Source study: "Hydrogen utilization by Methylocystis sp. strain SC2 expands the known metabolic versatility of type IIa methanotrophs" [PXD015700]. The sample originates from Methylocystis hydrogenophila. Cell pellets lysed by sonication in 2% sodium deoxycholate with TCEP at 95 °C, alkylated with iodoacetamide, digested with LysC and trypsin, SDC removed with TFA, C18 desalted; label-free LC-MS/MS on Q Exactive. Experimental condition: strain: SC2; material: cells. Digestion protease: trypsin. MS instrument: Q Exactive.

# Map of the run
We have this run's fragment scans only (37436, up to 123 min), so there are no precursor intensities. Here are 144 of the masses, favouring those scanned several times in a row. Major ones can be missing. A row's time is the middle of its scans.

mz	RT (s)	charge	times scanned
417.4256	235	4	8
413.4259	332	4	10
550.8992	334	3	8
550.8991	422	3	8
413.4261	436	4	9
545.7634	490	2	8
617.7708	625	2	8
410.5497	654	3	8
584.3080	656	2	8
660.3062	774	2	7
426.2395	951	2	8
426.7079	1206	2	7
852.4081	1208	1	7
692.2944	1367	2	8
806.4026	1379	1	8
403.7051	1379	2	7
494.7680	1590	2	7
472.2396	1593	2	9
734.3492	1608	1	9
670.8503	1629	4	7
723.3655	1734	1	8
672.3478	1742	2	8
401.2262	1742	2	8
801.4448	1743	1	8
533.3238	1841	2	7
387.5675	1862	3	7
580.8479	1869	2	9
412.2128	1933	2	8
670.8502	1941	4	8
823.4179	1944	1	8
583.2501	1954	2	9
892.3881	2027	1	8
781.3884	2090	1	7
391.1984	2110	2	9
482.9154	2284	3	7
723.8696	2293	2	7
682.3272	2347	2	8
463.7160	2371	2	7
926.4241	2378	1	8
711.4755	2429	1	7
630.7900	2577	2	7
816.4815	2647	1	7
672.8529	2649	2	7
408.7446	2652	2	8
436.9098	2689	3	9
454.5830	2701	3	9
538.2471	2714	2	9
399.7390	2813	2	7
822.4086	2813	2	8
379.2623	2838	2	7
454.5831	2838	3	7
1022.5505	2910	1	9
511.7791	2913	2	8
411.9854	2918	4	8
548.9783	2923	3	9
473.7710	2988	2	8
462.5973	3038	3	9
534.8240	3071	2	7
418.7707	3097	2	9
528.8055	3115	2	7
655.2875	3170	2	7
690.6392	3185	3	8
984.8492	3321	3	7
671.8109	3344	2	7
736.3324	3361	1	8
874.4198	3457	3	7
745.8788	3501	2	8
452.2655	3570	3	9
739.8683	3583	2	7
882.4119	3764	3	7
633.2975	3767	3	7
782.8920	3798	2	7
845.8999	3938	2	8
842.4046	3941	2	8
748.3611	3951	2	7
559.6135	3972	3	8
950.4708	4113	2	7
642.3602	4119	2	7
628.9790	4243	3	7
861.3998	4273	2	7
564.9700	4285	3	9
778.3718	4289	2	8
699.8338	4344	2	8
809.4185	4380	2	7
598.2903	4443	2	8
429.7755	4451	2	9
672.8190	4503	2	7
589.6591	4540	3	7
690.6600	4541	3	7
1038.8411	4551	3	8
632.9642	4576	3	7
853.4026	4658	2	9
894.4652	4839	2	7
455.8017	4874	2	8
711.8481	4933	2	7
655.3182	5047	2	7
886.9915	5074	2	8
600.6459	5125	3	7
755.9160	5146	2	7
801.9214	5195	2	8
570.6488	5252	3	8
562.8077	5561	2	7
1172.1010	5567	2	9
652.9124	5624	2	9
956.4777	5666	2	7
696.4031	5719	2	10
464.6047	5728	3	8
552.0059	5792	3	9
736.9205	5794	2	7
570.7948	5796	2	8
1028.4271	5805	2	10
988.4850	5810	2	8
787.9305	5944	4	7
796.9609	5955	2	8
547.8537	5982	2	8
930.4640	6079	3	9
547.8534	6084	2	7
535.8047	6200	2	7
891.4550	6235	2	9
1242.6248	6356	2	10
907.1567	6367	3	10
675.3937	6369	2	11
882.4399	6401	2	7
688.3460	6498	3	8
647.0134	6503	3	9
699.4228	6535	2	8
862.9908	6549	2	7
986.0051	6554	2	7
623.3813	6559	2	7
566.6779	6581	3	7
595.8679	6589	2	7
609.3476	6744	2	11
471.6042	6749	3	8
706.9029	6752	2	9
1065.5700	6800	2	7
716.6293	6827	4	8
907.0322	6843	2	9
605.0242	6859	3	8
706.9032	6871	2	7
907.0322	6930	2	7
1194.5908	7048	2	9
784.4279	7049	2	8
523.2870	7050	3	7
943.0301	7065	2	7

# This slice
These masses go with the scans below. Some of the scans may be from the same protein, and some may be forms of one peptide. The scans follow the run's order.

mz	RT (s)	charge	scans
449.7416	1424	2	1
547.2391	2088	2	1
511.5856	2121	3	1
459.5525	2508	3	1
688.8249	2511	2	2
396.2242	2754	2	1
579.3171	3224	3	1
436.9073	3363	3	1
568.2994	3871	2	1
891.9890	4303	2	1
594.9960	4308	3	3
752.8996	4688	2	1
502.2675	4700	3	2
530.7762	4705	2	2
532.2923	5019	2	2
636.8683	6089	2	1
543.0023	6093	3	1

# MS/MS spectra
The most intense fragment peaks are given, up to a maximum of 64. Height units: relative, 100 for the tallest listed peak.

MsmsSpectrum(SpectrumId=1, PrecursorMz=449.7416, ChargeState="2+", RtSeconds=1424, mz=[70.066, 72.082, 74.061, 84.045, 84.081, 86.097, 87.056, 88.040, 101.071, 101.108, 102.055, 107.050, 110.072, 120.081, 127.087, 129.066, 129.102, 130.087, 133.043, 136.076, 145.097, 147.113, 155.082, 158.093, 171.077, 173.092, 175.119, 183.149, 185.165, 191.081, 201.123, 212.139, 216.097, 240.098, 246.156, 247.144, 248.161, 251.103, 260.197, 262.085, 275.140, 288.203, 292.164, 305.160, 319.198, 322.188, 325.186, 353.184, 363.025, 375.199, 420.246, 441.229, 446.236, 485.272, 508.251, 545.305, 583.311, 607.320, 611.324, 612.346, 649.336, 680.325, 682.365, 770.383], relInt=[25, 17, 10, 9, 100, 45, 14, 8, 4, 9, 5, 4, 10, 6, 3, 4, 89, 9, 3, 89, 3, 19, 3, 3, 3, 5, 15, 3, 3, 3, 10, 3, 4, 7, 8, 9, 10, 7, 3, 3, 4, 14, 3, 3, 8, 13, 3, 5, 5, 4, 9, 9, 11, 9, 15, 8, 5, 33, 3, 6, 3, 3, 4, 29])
Assignments: [(72.082, "imm. V"), (84.045, "imm. E-H2O"), (84.081, "imm. K-NH3"), (101.108, "a1"), (102.055, "imm. E"), (120.081, "imm. F"), (136.076, "imm. Y"), (158.093, "y1-NH3"), (175.119, "y1"), (275.140, "b2-NH3"), (292.164, "b2"), (305.160, "y2-NH3"), (322.188, "y2"), (441.229, "prec-NH3^2+"), (508.251, "y4"), (607.320, "y5"), (770.383, "y6")]
Top hit: KYVGEFR
Reliability: 0.99
Source protein: MORN motif containing protein (F7D13_11560, A0ABX6EIX1, Methylocystis rosea)
Another precursor seems to contribute: KIQDYNYTATK, charge 3, m/z 448.90; its peaks: y1 147.113, y2 248.161, y3 319.198, y4 420.246, b4 485.272, y5 583.311

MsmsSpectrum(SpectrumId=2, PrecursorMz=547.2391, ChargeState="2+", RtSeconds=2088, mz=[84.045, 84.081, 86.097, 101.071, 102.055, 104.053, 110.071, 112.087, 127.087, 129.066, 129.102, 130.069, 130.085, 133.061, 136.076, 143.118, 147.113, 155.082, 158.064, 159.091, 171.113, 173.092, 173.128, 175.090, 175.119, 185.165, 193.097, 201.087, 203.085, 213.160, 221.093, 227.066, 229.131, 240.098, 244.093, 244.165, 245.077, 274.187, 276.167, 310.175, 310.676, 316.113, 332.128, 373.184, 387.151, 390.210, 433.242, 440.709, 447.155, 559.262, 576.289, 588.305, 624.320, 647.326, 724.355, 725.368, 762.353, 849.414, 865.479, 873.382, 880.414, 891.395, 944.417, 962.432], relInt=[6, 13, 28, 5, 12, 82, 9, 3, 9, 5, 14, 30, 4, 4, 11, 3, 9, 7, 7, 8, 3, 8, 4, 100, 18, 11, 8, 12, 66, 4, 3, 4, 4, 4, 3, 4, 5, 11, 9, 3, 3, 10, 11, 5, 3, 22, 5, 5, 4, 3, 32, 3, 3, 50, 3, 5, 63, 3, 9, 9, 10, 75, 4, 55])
Assignments: [(84.045, "imm. E-H2O"), (102.055, "imm. E"), (104.053, "imm. M"), (112.087, "imm. R-NH3"), (159.091, "imm. W"), (173.092, "AE-CO internal"), (175.090, "a2"), (175.119, "y1"), (201.087, "AE internal"), (203.085, "b2"), (227.066, "ED-H2O internal"), (245.077, "ED internal"), (276.167, "y2"), (316.113, "AED internal"), (332.128, "b3"), (373.184, "y3-NH3"), (387.151, "AEDA internal"), (390.210, "y3"), (447.155, "b4"), (559.262, "y4-NH3"), (576.289, "y4"), (647.326, "y5"), (762.353, "y6"), (873.382, "y7-H2O"), (891.395, "y7"), (944.417, "y8-H2O"), (962.432, "y8")]
Top hit: MAEDAWNTR
Reliability: 0.99
Source protein: a variant or close relative of Nuclear transport factor 2 family protein (EHO51_14820, A0A3G8M7D7, Methylocystis rosea)

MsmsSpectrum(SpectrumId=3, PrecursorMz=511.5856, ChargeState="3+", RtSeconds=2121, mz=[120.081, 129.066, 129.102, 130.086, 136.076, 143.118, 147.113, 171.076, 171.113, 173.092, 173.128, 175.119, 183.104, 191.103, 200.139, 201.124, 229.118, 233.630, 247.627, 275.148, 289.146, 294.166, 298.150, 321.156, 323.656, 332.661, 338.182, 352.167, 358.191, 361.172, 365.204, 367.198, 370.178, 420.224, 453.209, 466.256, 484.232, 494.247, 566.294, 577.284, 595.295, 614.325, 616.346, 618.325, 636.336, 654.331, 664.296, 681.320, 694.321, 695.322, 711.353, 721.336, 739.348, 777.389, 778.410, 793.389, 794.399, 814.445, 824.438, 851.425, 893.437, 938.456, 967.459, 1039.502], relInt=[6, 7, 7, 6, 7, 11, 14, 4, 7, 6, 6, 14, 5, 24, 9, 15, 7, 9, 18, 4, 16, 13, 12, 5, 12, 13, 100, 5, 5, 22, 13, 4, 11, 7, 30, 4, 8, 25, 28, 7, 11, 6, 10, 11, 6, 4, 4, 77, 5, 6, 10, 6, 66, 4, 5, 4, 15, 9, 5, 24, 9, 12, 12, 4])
Assignments: [(136.076, "imm. Y"), (143.118, "GL-CO internal"), (171.113, "GL internal"), (175.119, "y1"), (183.104, "b3^2+"), (201.124, "LD-CO internal"), (229.118, "LD internal"), (247.627, "b4^2+"), (289.146, "b5-H2O^2+"), (294.166, "b2"), (298.150, "b5^2+"), (321.156, "y2-NH3"), (332.661, "b6-H2O^2+"), (338.182, "y2"), (361.172, "b7-H2O^2+"), (365.204, "b3"), (370.178, "b7^2+"), (453.209, "y3"), (484.232, "b9^2+"), (494.247, "b4"), (566.294, "y4"), (577.284, "b5-H2O"), (595.295, "b5"), (664.296, "y5-NH3"), (681.320, "y5"), (711.353, "a7"), (721.336, "b7-H2O"), (739.348, "b7"), (794.399, "y6"), (851.425, "y7"), (938.456, "y8"), (967.459, "b9"), (1039.502, "y9")]
Top hit: RHAETSGLDIDYR
Reliability: 0.99
Source protein: Ubiquinone biosynthesis O-methyltransferase (ubiG, A0ABX6END4, Methylocystis rosea)

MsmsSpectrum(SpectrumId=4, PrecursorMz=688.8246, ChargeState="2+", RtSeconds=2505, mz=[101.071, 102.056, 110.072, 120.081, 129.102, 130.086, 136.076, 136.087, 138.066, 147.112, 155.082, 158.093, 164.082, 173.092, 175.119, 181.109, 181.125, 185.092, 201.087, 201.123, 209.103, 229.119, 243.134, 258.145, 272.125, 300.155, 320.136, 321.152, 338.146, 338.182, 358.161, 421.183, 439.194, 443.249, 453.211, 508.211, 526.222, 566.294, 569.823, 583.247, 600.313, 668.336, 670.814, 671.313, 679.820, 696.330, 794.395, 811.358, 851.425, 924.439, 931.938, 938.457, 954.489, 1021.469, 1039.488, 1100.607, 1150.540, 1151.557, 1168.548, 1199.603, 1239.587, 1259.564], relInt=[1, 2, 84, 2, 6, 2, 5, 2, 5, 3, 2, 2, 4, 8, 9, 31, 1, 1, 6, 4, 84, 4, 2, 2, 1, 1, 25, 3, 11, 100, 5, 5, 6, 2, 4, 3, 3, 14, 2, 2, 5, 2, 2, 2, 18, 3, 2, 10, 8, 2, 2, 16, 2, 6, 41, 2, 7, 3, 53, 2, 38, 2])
Against scan 3, the neutral mass is about 156.10 Da lighter. The peaks in common include that scan's y1, y2, y3, y4, y7 and y8. Moved by the same mass: that scan's b3 to 209.103 (b2 here), b4 to 338.146 (b3 here), b5 to 439.194 (b4 here), b7 to 583.247 (b6 here), b9 to 811.358 (b8 here).
Assignments: [(102.056, "imm. E"), (110.072, "imm. H"), (136.076, "imm. Y"), (158.093, "y1-NH3"), (173.092, "AE-CO internal"), (175.119, "y1"), (181.109, "a2"), (201.087, "AE internal"), (201.123, "LD-CO internal"), (209.103, "b2"), (229.119, "LD internal"), (258.145, "SGL internal"), (320.136, "b3-H2O"), (321.152, "y2-NH3"), (338.146, "b3"), (338.182, "y2"), (421.183, "b4-H2O"), (439.194, "b4"), (453.211, "y3"), (508.211, "b5-H2O"), (526.222, "b5"), (566.294, "y4"), (583.247, "b6"), (668.336, "a7"), (679.820, "prec-H2O^2+"), (696.330, "b7"), (811.358, "b8"), (851.425, "y7"), (924.439, "b9"), (938.457, "y8"), (1150.540, "y10-H2O"), (1168.548, "y10"), (1239.587, "y11")]
Top hit: HAETSGLDIDYR
Reliability: 0.99
Source protein: Ubiquinone biosynthesis O-methyltransferase (ubiG, A0ABX6END4, Methylocystis rosea)

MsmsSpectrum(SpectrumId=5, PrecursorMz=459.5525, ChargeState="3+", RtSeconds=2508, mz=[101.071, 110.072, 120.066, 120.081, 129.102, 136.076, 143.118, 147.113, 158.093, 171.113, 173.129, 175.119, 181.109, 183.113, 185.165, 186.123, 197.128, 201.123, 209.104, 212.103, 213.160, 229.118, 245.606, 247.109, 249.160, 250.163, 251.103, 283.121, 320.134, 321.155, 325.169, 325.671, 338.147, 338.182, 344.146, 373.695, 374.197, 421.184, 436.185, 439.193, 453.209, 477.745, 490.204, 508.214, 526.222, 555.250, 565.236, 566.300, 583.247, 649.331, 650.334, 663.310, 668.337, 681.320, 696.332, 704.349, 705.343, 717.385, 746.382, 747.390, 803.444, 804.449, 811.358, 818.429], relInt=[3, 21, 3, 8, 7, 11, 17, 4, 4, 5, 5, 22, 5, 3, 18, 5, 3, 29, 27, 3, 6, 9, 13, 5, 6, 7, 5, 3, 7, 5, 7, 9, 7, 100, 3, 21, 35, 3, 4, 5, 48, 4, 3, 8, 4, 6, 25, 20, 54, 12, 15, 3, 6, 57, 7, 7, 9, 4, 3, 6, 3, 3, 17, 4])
Same neutral mass as scan 4, in a different charge state and at about the same time. Recurring here: scan 4's b4, b5, b6, b7, b8, y1, y2 and y3.
Assignments: [(110.072, "imm. H"), (136.076, "imm. Y"), (143.118, "GL-CO internal"), (158.093, "y1-NH3"), (171.113, "GL internal"), (175.119, "y1"), (181.109, "a2"), (201.123, "LD-CO internal"), (209.104, "b2"), (229.118, "LD internal"), (283.121, "b6-H2O^2+"), (320.134, "b3-H2O"), (321.155, "y2-NH3"), (338.147, "b3"), (338.182, "y2"), (344.146, "DID internal"), (421.184, "b4-H2O"), (436.185, "y3-NH3"), (439.193, "b4"), (453.209, "y3"), (508.214, "b5-H2O"), (526.222, "b5"), (555.250, "a6"), (565.236, "b6-H2O"), (583.247, "b6"), (663.310, "y5-H2O"), (668.337, "a7"), (681.320, "y5"), (696.332, "b7"), (811.358, "b8")]
Top hit: HAETSGLDIDYR
Reliability: 0.99
Source protein: Ubiquinone biosynthesis O-methyltransferase (ubiG, A0ABX6END4, Methylocystis rosea)

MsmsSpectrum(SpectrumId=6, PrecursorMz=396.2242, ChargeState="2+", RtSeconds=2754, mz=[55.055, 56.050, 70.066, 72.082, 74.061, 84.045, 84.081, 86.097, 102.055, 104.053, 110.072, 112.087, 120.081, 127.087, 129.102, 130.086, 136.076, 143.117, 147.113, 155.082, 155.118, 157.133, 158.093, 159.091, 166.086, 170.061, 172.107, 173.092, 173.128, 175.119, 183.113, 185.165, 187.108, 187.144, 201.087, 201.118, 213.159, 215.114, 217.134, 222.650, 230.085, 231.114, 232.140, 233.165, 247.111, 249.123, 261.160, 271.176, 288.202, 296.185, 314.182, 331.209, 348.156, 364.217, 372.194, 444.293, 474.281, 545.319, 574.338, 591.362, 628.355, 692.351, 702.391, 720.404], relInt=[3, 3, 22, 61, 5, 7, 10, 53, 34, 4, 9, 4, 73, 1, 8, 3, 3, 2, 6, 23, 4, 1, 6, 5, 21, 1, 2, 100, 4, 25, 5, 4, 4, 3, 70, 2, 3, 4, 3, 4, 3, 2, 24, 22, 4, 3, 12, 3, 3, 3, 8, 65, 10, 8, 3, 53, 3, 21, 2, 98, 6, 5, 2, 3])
Assignments: [(72.082, "imm. V"), (84.045, "imm. E-H2O"), (86.097, "imm. L/I"), (102.055, "imm. E"), (112.087, "imm. R-NH3"), (120.081, "imm. F"), (158.093, "y1-NH3"), (173.092, "a2"), (175.119, "y1"), (185.165, "LV-CO internal"), (201.087, "b2"), (213.159, "LV internal"), (215.114, "y2-NH3"), (222.650, "y4^2+"), (232.140, "y2"), (233.165, "FL-CO internal"), (261.160, "FL internal"), (296.185, "y5^2+"), (314.182, "y3-NH3"), (331.209, "y3"), (348.156, "b3"), (444.293, "y4"), (574.338, "y5-NH3"), (591.362, "y5"), (702.391, "y6-H2O"), (720.404, "y6")]
Top hit: AEFLVGR
Reliability: 0.99
Source protein: Nuclear transport factor 2 family protein (EHO51_14820, A0A3G8M7D7, Methylocystis rosea)

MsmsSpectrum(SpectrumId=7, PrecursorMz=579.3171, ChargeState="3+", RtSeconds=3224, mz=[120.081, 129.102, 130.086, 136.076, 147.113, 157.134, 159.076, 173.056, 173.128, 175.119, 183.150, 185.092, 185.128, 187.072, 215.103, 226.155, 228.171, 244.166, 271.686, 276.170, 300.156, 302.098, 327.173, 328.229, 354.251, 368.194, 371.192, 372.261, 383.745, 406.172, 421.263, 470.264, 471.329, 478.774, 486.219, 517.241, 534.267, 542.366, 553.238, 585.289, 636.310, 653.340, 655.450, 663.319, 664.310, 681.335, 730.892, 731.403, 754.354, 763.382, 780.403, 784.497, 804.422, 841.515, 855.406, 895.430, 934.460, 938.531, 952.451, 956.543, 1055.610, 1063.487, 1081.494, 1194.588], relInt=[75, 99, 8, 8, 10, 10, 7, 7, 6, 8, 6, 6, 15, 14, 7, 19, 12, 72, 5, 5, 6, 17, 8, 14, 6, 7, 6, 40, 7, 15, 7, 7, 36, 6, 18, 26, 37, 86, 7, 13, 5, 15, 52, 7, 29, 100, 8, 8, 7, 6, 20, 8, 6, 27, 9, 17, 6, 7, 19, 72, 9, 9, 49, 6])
Assignments: [(120.081, "imm. F"), (129.102, "y1-H2O"), (130.086, "y1-NH3"), (147.113, "y1"), (157.134, "LA-CO internal"), (159.076, "GE-CO internal"), (173.056, "DG internal"), (185.128, "LA internal"), (187.072, "GE internal"), (215.103, "VD internal"), (226.155, "y2-H2O"), (228.171, "VK internal"), (244.166, "y2"), (271.686, "y5^2+"), (276.170, "b2"), (300.156, "GEL internal"), (302.098, "DGE internal"), (328.229, "y6^2+"), (354.251, "y3-H2O"), (371.192, "GELA internal"), (372.261, "y3"), (383.745, "y7-H2O^2+"), (406.172, "FSGN internal"), (421.263, "y8^2+"), (470.264, "y9-NH3^2+"), (471.329, "y4"), (478.774, "y9^2+"), (517.241, "b5-NH3"), (534.267, "b5"), (542.366, "y5"), (653.340, "a6"), (655.450, "y6"), (663.319, "b6-H2O"), (664.310, "b6-NH3"), (681.335, "b6"), (730.892, "y14^2+"), (763.382, "b7-NH3"), (780.403, "b7"), (784.497, "y7"), (804.422, "y15^2+"), (841.515, "y8"), (895.430, "b8"), (938.531, "y9-H2O"), (952.451, "b9"), (956.543, "y9"), (1055.610, "y10"), (1063.487, "b10-H2O"), (1081.494, "b10"), (1194.588, "b11")]
Top hit: KFSGNFVDGELAVKPK
Reliability: 0.99
Source protein: MORN motif containing protein (F7D13_11560, A0ABX6EIX1, Methylocystis rosea)

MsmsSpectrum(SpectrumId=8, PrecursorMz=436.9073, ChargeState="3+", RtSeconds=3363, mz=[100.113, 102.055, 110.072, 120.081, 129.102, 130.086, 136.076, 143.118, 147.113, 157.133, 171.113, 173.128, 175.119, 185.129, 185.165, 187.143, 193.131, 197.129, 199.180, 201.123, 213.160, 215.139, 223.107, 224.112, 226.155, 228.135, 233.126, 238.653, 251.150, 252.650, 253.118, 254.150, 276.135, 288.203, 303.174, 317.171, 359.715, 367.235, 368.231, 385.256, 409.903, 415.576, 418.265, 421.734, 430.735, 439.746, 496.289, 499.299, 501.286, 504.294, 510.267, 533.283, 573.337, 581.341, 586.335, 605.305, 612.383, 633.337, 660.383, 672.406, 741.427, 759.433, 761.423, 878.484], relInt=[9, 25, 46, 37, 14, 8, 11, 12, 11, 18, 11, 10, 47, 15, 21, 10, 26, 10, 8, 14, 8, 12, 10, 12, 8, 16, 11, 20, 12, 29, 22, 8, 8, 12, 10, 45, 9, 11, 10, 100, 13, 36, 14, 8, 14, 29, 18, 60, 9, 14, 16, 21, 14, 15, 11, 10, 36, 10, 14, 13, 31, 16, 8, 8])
Assignments: [(102.055, "imm. E"), (110.072, "imm. H"), (175.119, "y1"), (193.131, "y3^2+"), (254.150, "b3-CH4SO"), (288.203, "y2"), (367.235, "b4-CH4SO"), (368.231, "y3-NH3"), (385.256, "y3"), (415.576, "prec-CH4SO^3+"), (439.746, "y7^2+"), (496.289, "y8^2+"), (499.299, "y4"), (504.294, "b5-CH4SO"), (581.341, "y10^2+"), (612.383, "y5"), (633.337, "b6-CH4SO"), (741.427, "y6"), (878.484, "y7")]
Top hit: M[+15.9949]GILHEINPIR
Reliability: 0.99
Source protein: Ubiquinone biosynthesis O-methyltransferase (ubiG, A0ABX6END4, Methylocystis rosea)

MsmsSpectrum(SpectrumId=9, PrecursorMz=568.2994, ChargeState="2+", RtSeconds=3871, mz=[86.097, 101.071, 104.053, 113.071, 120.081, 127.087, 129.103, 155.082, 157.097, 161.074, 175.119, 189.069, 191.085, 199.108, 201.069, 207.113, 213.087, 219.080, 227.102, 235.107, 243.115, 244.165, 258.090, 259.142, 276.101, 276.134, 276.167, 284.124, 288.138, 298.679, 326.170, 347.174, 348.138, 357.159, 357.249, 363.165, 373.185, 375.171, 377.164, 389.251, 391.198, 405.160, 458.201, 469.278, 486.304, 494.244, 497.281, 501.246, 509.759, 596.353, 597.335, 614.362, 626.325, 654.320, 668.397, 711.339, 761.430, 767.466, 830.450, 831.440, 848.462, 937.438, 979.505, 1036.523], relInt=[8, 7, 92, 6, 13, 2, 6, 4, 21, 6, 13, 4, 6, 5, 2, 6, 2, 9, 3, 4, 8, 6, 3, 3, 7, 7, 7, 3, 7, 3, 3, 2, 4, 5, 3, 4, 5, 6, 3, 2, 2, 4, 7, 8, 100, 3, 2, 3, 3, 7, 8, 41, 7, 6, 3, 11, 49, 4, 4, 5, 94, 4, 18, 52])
Assignments: [(86.097, "imm. L/I"), (101.071, "imm. Q"), (104.053, "imm. M"), (120.081, "imm. F"), (129.103, "a2"), (157.097, "b2"), (161.074, "GM-CO internal"), (175.119, "y1"), (189.069, "GM internal"), (191.085, "MS-CO internal"), (201.069, "MS-H2O internal"), (207.113, "SF-CO internal"), (219.080, "MS internal"), (235.107, "SF internal"), (258.090, "GMS-H2O internal"), (259.142, "y2-NH3"), (276.101, "GMS internal"), (276.134, "FQ internal"), (276.167, "y2"), (288.138, "b3"), (298.679, "y5-H2O^2+"), (347.174, "a4"), (357.159, "b4-H2O"), (363.165, "SFQ internal"), (373.185, "FQP internal"), (375.171, "b4"), (389.251, "y3"), (469.278, "y4-NH3"), (486.304, "y4"), (509.759, "y9-H2O^2+"), (596.353, "y5-H2O"), (597.335, "y5-NH3"), (614.362, "y5"), (761.430, "y6"), (830.450, "y7-H2O"), (831.440, "y7-NH3"), (848.462, "y7"), (979.505, "y8"), (1036.523, "y9")]
Top hit: VGMSFQPLTR
Reliability: 0.99
Source protein: Ubiquinone biosynthesis O-methyltransferase (ubiG, A0ABX6END4, Methylocystis rosea)

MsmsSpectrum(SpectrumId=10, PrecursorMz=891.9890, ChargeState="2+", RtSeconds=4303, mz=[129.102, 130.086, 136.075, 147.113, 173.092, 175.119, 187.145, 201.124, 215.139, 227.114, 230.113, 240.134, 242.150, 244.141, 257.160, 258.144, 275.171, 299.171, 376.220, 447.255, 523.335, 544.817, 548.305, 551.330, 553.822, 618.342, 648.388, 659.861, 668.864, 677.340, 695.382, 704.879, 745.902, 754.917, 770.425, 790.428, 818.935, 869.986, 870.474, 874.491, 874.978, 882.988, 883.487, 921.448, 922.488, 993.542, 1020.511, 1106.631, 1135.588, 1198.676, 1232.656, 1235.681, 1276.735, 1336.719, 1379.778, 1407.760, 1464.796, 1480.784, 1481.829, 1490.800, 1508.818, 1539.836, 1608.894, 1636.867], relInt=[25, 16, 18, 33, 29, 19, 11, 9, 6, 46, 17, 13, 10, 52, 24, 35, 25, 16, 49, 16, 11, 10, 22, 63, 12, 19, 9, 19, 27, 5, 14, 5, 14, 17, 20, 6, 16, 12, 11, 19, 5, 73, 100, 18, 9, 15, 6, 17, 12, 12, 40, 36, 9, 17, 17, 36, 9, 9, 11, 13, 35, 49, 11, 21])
Assignments: [(129.102, "y1-H2O"), (130.086, "y1-NH3"), (147.113, "y1"), (173.092, "TA internal"), (187.145, "TL-CO internal"), (215.139, "TL internal"), (227.114, "b2-NH3"), (230.113, "TQ internal"), (244.141, "b2"), (257.160, "y2-H2O"), (258.144, "y2-NH3"), (275.171, "y2"), (376.220, "y3"), (447.255, "y4"), (523.335, "a5"), (544.817, "b10-H2O^2+"), (548.305, "y5"), (551.330, "b5"), (553.822, "b10^2+"), (618.342, "b11^2+"), (648.388, "b6"), (659.861, "b12-H2O^2+"), (668.864, "b12^2+"), (677.340, "y6"), (695.382, "b13-H2O^2+"), (745.902, "b14-H2O^2+"), (754.917, "b14^2+"), (770.425, "y14^2+"), (790.428, "y7"), (818.935, "b15^2+"), (874.491, "b8-H2O"), (882.988, "prec-H2O^2+"), (883.487, "prec-NH3^2+"), (993.542, "b9"), (1106.631, "b10"), (1135.588, "y10"), (1232.656, "y11"), (1235.681, "b11"), (1336.719, "b12"), (1407.760, "b13"), (1490.800, "b14-H2O"), (1508.818, "b14"), (1539.836, "y14"), (1636.867, "b15")]
Top hit: SRPPLPPFTLETATQK
Reliability: 0.99
Source protein: Nuclear transport factor 2 family protein (EHO51_14820, A0A3G8M7D7, Methylocystis rosea)

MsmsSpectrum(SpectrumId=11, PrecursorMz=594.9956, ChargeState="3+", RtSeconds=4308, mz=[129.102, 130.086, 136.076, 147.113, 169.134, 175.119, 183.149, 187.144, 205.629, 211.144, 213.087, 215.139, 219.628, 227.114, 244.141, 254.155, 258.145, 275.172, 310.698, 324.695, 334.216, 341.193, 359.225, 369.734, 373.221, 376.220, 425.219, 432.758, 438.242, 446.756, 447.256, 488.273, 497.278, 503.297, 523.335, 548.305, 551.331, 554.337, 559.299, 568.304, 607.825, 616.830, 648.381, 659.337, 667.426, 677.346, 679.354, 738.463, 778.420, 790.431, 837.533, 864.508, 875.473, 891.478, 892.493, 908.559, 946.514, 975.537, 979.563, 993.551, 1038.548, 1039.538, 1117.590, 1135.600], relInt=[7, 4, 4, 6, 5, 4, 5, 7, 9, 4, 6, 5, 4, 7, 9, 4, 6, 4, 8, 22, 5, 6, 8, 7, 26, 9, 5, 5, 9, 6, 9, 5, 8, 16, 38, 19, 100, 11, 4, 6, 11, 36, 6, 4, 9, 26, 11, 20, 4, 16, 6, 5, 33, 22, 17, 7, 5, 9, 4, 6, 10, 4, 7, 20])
Same neutral mass as scan 10, at another charge and at about the same time. The peaks in common include that scan's y1, y2, y3, y4, y5, y6, y7 and y10.
Assignments: [(129.102, "y1-H2O"), (130.086, "y1-NH3"), (147.113, "y1"), (183.149, "PL-CO internal"), (187.144, "TL-CO internal"), (211.144, "PL internal"), (215.139, "TL internal"), (219.628, "b4^2+"), (227.114, "b2-NH3"), (244.141, "b2"), (258.145, "y2-NH3"), (275.172, "y2"), (324.695, "b6^2+"), (341.193, "b3"), (373.221, "b7^2+"), (376.220, "y3"), (438.242, "b4"), (446.756, "b8^2+"), (447.256, "y4"), (488.273, "b9-H2O^2+"), (497.278, "b9^2+"), (523.335, "a5"), (548.305, "y5"), (551.331, "b5"), (559.299, "y10-H2O^2+"), (568.304, "y10^2+"), (607.825, "y11-H2O^2+"), (616.830, "y11^2+"), (648.381, "b6"), (659.337, "y6-H2O"), (677.346, "y6"), (790.431, "y7"), (875.473, "b8-NH3"), (891.478, "y8"), (975.537, "b9-H2O"), (993.551, "b9"), (1038.548, "y9"), (1117.590, "y10-H2O"), (1135.600, "y10")]
Top hit: SRPPLPPFTLETATQK
Reliability: 0.99
Source protein: Nuclear transport factor 2 family protein (EHO51_14820, A0A3G8M7D7, Methylocystis rosea)

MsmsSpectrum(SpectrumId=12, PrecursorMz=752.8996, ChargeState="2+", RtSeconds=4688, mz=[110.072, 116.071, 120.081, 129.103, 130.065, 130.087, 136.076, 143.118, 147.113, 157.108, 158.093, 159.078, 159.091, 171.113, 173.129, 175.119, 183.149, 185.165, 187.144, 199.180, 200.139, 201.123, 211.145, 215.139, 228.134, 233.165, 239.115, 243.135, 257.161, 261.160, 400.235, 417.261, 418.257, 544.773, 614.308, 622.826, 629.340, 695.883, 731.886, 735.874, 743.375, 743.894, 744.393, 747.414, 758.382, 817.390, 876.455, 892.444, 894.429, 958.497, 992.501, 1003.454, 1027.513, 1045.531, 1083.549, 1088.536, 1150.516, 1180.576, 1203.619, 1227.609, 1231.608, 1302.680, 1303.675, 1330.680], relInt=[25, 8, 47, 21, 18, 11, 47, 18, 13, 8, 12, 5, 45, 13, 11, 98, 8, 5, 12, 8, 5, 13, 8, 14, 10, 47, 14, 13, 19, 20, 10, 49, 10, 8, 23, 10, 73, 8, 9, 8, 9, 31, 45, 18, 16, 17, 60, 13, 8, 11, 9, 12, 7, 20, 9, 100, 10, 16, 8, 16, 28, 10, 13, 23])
Assignments: [(120.081, "imm. F"), (157.108, "y1-H2O"), (158.093, "y1-NH3"), (159.091, "imm. W"), (173.129, "LS-CO internal"), (175.119, "y1"), (201.123, "LS internal"), (215.139, "EL-CO internal"), (233.165, "a2"), (243.135, "EL internal"), (257.161, "y2-NH3"), (261.160, "b2"), (400.235, "b3-NH3"), (417.261, "b3"), (544.773, "y9^2+"), (614.308, "y10-NH3^2+"), (622.826, "y10^2+"), (629.340, "b5"), (743.894, "prec-H2O^2+"), (744.393, "prec-NH3^2+"), (747.414, "y6"), (758.382, "b6"), (876.455, "y7"), (958.497, "b8"), (1027.513, "b9-H2O"), (1045.531, "b9"), (1088.536, "y9"), (1203.619, "a10"), (1227.609, "y10-NH3"), (1231.608, "b10"), (1302.680, "a11"), (1303.675, "a11 isotope"), (1330.680, "b11")]
Top hit: FIRPDELSSWVR
Reliability: 0.99
Source protein: Ubiquinone biosynthesis O-methyltransferase (ubiG, A0ABX6END4, Methylocystis rosea)

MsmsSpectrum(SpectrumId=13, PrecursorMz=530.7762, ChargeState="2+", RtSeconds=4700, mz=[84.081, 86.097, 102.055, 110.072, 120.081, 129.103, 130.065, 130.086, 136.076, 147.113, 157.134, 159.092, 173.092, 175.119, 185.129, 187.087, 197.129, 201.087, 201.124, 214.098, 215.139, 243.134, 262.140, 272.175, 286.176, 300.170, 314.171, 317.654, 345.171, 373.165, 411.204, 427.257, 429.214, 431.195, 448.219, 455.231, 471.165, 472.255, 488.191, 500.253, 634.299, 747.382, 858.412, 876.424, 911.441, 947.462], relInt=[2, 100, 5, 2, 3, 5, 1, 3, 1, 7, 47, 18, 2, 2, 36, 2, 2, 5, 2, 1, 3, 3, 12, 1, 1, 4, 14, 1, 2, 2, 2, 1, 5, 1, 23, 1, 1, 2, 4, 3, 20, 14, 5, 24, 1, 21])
Assignments: [(84.081, "imm. K-NH3"), (86.097, "imm. L/I"), (102.055, "imm. E"), (129.103, "y1-H2O"), (130.086, "y1-NH3"), (147.113, "y1"), (157.134, "a2"), (159.092, "imm. W"), (173.092, "AE-CO internal"), (185.129, "b2"), (201.087, "AE internal"), (215.139, "EL-CO internal"), (243.134, "EL internal"), (262.140, "y2"), (272.175, "LW-CO internal"), (286.176, "a3"), (300.170, "LW internal"), (314.171, "b3"), (317.654, "y4^2+"), (345.171, "WW-CO internal"), (373.165, "WW internal"), (411.204, "ELW-H2O internal"), (427.257, "b4"), (429.214, "ELW internal"), (431.195, "y3-NH3"), (448.219, "y3"), (488.191, "WWD internal"), (500.253, "AELW internal"), (634.299, "y4"), (747.382, "y5"), (858.412, "y6-H2O"), (876.424, "y6"), (947.462, "y7")]
Top hit: LAELWWDK
Reliability: 0.99
Source protein: Ubiquinone biosynthesis O-methyltransferase (ubiG, A0ABX6END4, Methylocystis rosea)

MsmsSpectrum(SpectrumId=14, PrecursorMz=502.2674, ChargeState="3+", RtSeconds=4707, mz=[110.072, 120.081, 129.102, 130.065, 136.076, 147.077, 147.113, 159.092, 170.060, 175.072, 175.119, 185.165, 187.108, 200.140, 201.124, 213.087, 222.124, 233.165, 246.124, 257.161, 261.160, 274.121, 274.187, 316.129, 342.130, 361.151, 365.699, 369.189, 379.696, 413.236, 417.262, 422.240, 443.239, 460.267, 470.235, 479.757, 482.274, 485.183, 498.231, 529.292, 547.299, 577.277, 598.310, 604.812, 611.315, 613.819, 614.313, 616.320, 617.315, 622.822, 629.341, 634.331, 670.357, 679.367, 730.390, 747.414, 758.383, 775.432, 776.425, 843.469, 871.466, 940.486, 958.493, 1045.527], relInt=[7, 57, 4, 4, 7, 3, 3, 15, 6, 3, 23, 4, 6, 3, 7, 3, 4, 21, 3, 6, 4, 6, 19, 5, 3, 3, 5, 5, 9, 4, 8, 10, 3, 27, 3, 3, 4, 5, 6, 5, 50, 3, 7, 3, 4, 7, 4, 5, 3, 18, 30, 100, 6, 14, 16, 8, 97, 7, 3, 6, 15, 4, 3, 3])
Same neutral mass as scan 12, at another charge and at about the same time. The peaks in common include scan 12's b3, b5, b6, b8, b9, y1, y6 and y10^2+.
Assignments: [(120.081, "imm. F"), (147.077, "SS-CO internal"), (159.092, "imm. W"), (175.072, "SS internal"), (175.119, "y1"), (201.124, "LS internal"), (213.087, "PD internal"), (222.124, "y3-NH3^2+"), (233.165, "a2"), (246.124, "SW-CO internal"), (257.161, "y2-NH3"), (261.160, "b2"), (274.121, "SW internal"), (274.187, "y2"), (342.130, "PDE internal"), (361.151, "SSW internal"), (365.699, "y6-NH3^2+"), (369.189, "RPD internal"), (379.696, "b6^2+"), (417.262, "b3"), (443.239, "y3-NH3"), (460.267, "y3"), (479.757, "b8^2+"), (482.274, "IRPD internal"), (498.231, "RPDE internal"), (529.292, "y4-H2O"), (547.299, "y4"), (613.819, "y10-H2O^2+"), (614.313, "y10-NH3^2+"), (622.822, "y10^2+"), (629.341, "b5"), (634.331, "y5"), (670.357, "y11-H2O^2+"), (679.367, "y11^2+"), (730.390, "y6-NH3"), (747.414, "y6"), (758.383, "b6"), (843.469, "a7"), (871.466, "b7"), (940.486, "b8-H2O"), (958.493, "b8"), (1045.527, "b9")]
Top hit: FIRPDELSSWVR
Reliability: 0.99
Source protein: Ubiquinone biosynthesis O-methyltransferase (ubiG, A0ABX6END4, Methylocystis rosea)

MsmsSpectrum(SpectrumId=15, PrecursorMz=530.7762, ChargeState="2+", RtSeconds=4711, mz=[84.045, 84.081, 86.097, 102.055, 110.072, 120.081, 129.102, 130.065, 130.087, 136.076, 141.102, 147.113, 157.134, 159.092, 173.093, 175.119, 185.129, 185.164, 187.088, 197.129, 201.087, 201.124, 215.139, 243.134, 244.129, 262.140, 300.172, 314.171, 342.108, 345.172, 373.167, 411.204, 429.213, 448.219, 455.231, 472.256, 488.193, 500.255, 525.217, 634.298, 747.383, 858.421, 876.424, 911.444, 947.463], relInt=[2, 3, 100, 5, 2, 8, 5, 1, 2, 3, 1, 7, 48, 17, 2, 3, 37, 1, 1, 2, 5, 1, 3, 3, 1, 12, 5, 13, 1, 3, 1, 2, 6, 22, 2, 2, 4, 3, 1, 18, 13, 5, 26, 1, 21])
The same precursor as scan 13 and at about the same time. Recurring here: that scan's b3, y1, y2, y3, y4, y5, y6 and y7.
Assignments: [(84.045, "imm. E-H2O"), (84.081, "imm. K-NH3"), (86.097, "imm. L/I"), (102.055, "imm. E"), (129.102, "y1-H2O"), (130.087, "y1-NH3"), (147.113, "y1"), (157.134, "a2"), (159.092, "imm. W"), (173.093, "AE-CO internal"), (185.129, "b2"), (201.087, "AE internal"), (215.139, "EL-CO internal"), (243.134, "EL internal"), (244.129, "y2-H2O"), (262.140, "y2"), (300.172, "LW internal"), (314.171, "b3"), (345.172, "WW-CO internal"), (373.167, "WW internal"), (411.204, "ELW-H2O internal"), (429.213, "ELW internal"), (448.219, "y3"), (488.193, "WWD internal"), (634.298, "y4"), (747.383, "y5"), (858.421, "y6-H2O"), (876.424, "y6"), (947.463, "y7")]
Top hit: LAELWWDK
Reliability: 0.99
Source protein: Ubiquinone biosynthesis O-methyltransferase (ubiG, A0ABX6END4, Methylocystis rosea)

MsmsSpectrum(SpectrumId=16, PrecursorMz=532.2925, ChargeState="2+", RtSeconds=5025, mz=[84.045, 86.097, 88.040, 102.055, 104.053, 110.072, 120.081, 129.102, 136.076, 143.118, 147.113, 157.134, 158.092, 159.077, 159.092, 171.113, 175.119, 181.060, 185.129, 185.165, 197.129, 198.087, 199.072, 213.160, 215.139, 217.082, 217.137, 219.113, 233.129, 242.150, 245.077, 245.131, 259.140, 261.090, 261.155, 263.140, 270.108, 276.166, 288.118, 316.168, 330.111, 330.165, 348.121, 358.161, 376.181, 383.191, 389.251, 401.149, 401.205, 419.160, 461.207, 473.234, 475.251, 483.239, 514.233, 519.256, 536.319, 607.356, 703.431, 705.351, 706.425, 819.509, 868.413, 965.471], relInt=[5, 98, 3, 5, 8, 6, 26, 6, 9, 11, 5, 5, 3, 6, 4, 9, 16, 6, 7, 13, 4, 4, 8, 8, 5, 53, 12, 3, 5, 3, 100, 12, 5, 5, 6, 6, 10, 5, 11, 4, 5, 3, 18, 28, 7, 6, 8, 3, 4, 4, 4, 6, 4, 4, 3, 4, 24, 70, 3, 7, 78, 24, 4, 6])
Assignments: [(84.045, "imm. E-H2O"), (86.097, "imm. L/I"), (88.040, "a1"), (102.055, "imm. E"), (120.081, "imm. F"), (143.118, "VA-CO internal"), (158.092, "y1-NH3"), (171.113, "VA internal"), (175.119, "y1"), (185.165, "IV-CO internal"), (197.129, "LT-H2O internal"), (213.160, "IV internal"), (215.139, "LT internal"), (217.082, "a2"), (219.113, "AF internal"), (245.077, "b2"), (259.140, "y2-NH3"), (276.166, "y2"), (330.165, "a3"), (358.161, "b3"), (389.251, "y3"), (536.319, "y4"), (607.356, "y5"), (706.425, "y6"), (819.509, "y7")]
Top hit: DEIVAFLTR
Reliability: 0.99
Source protein: Nuclear transport factor 2 family protein (EHO51_14820, A0A3G8M7D7, Methylocystis rosea)

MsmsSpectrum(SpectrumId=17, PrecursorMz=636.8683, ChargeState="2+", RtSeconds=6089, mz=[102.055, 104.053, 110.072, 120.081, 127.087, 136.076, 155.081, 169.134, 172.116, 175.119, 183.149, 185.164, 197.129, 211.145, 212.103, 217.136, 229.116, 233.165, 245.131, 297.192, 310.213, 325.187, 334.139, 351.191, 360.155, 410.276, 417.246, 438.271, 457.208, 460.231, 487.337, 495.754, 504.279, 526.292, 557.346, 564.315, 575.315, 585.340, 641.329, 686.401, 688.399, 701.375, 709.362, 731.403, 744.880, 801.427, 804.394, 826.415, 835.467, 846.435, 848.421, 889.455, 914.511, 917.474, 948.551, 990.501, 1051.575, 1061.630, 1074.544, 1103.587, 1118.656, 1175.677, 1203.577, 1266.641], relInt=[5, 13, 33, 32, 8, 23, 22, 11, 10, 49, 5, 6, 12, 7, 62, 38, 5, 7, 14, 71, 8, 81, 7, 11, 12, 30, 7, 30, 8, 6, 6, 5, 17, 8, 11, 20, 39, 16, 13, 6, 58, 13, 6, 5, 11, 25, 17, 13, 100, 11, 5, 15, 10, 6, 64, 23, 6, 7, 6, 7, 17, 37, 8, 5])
Assignments: [(120.081, "imm. F"), (127.087, "a2"), (155.081, "b2"), (175.119, "y1"), (212.103, "b3"), (229.116, "ID internal"), (297.192, "a4"), (325.187, "b4"), (410.276, "a5"), (438.271, "b5"), (504.279, "y4"), (557.346, "a6"), (575.315, "y5"), (585.340, "b6"), (688.399, "y6"), (835.467, "y7"), (948.551, "y8"), (1061.630, "y9"), (1118.656, "y10"), (1175.677, "y11")]
Top hit: PGGLLFLATIDR
Reliability: 0.50
Other candidates: PGGLIFLATIDR (confidence 0.50)
Source protein: Ubiquinone biosynthesis O-methyltransferase (ubiG, A0ABX6END4, Methylocystis rosea)

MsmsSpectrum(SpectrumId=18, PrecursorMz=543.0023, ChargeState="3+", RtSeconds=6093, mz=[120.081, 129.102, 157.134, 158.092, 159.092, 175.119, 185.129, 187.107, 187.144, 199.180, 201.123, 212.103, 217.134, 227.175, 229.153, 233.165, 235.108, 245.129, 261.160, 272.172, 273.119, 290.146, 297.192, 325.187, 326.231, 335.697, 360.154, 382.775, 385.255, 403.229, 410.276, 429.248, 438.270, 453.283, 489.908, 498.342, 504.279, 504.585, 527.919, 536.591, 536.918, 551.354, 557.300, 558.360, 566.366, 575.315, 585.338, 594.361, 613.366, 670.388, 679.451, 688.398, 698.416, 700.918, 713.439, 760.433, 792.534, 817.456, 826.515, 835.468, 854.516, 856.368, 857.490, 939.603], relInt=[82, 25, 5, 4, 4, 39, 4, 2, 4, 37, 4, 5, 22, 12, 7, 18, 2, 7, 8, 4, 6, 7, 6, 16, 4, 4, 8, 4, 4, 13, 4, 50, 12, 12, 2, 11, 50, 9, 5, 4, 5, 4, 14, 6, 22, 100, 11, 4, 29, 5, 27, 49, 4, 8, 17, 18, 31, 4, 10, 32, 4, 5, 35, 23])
Assignments: [(120.081, "imm. F"), (157.134, "LA-CO internal"), (158.092, "y1-NH3"), (175.119, "y1"), (185.129, "LA internal"), (199.180, "a2"), (212.103, "PGG internal"), (227.175, "b2"), (233.165, "LF-CO internal"), (261.160, "LF internal"), (273.119, "y2-NH3"), (290.146, "y2"), (325.187, "PGGL internal"), (335.697, "y6-H2O^2+"), (403.229, "y3"), (438.270, "PGGLL internal"), (504.279, "y4"), (557.300, "y5-H2O"), (566.366, "b6"), (575.315, "y5"), (585.338, "PGGLLF internal"), (670.388, "y6-H2O"), (679.451, "b7"), (688.398, "y6"), (700.918, "y13^2+"), (792.534, "b8"), (817.456, "y7-H2O"), (835.468, "y7"), (939.603, "b9")]
Top hit: LLKPGGLLFLATIDR
Reliability: 0.99
Source protein: Ubiquinone biosynthesis O-methyltransferase (ubiG, A0ABX6END4, Methylocystis rosea)
Another precursor seems to contribute: LIPFDILPR, charge 2, m/z 542.33; its peaks: y2 272.172, y3 385.255, y4 498.342, y5 613.366, y6 760.433, y7 857.490

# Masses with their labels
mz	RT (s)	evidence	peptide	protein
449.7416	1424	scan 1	KYVGEFR	MORN motif containing protein (A0ABX6EIX1)
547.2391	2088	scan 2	MAEDAWNTR	a variant or close relative of Nuclear transport factor 2 family protein (A0A3G8M7D7)
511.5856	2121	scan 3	RHAETSGLDIDYR	ubiG
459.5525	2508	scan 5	HAETSGLDIDYR	ubiG
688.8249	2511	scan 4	HAETSGLDIDYR	ubiG
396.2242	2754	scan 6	AEFLVGR	Nuclear transport factor 2 family protein (A0A3G8M7D7)
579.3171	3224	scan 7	KFSGNFVDGELAVKPK	MORN motif containing protein (A0ABX6EIX1)
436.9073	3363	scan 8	M[+15.9949]GILHEINPIR	ubiG
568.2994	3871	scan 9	VGMSFQPLTR	ubiG
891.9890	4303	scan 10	SRPPLPPFTLETATQK	Nuclear transport factor 2 family protein (A0A3G8M7D7)
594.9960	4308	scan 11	SRPPLPPFTLETATQK	Nuclear transport factor 2 family protein (A0A3G8M7D7)
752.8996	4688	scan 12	FIRPDELSSWVR	ubiG
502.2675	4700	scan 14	FIRPDELSSWVR	ubiG
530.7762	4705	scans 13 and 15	LAELWWDK	ubiG
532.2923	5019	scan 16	DEIVAFLTR	Nuclear transport factor 2 family protein (A0A3G8M7D7)
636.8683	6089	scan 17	PGGLLFLATIDR (I or L uncertain)	ubiG
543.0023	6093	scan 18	LLKPGGLLFLATIDR	ubiG

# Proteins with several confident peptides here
- Scans 1 and 7: 2 peptides of MORN motif containing protein (F7D13_11560, A0ABX6EIX1, Methylocystis rosea). These scans cover residues 148-163 and 273-279 of its 332 residues.
- Scans 2, 6, 10, 11 and 16: 4 peptides of Nuclear transport factor 2 family protein (EHO51_14820, A0A3G8M7D7, Methylocystis rosea) or of its close relatives.
- Scans 3, 4, 5, 8, 9, 12, 13, 14, 15, 17 and 18: 8 peptides of Ubiquinone biosynthesis O-methyltransferase (ubiG, A0ABX6END4, Methylocystis rosea). These scans cover residues 23-30, 34-44, 112-124, 163-177, 206-217 and 227-236 of its 256 residues.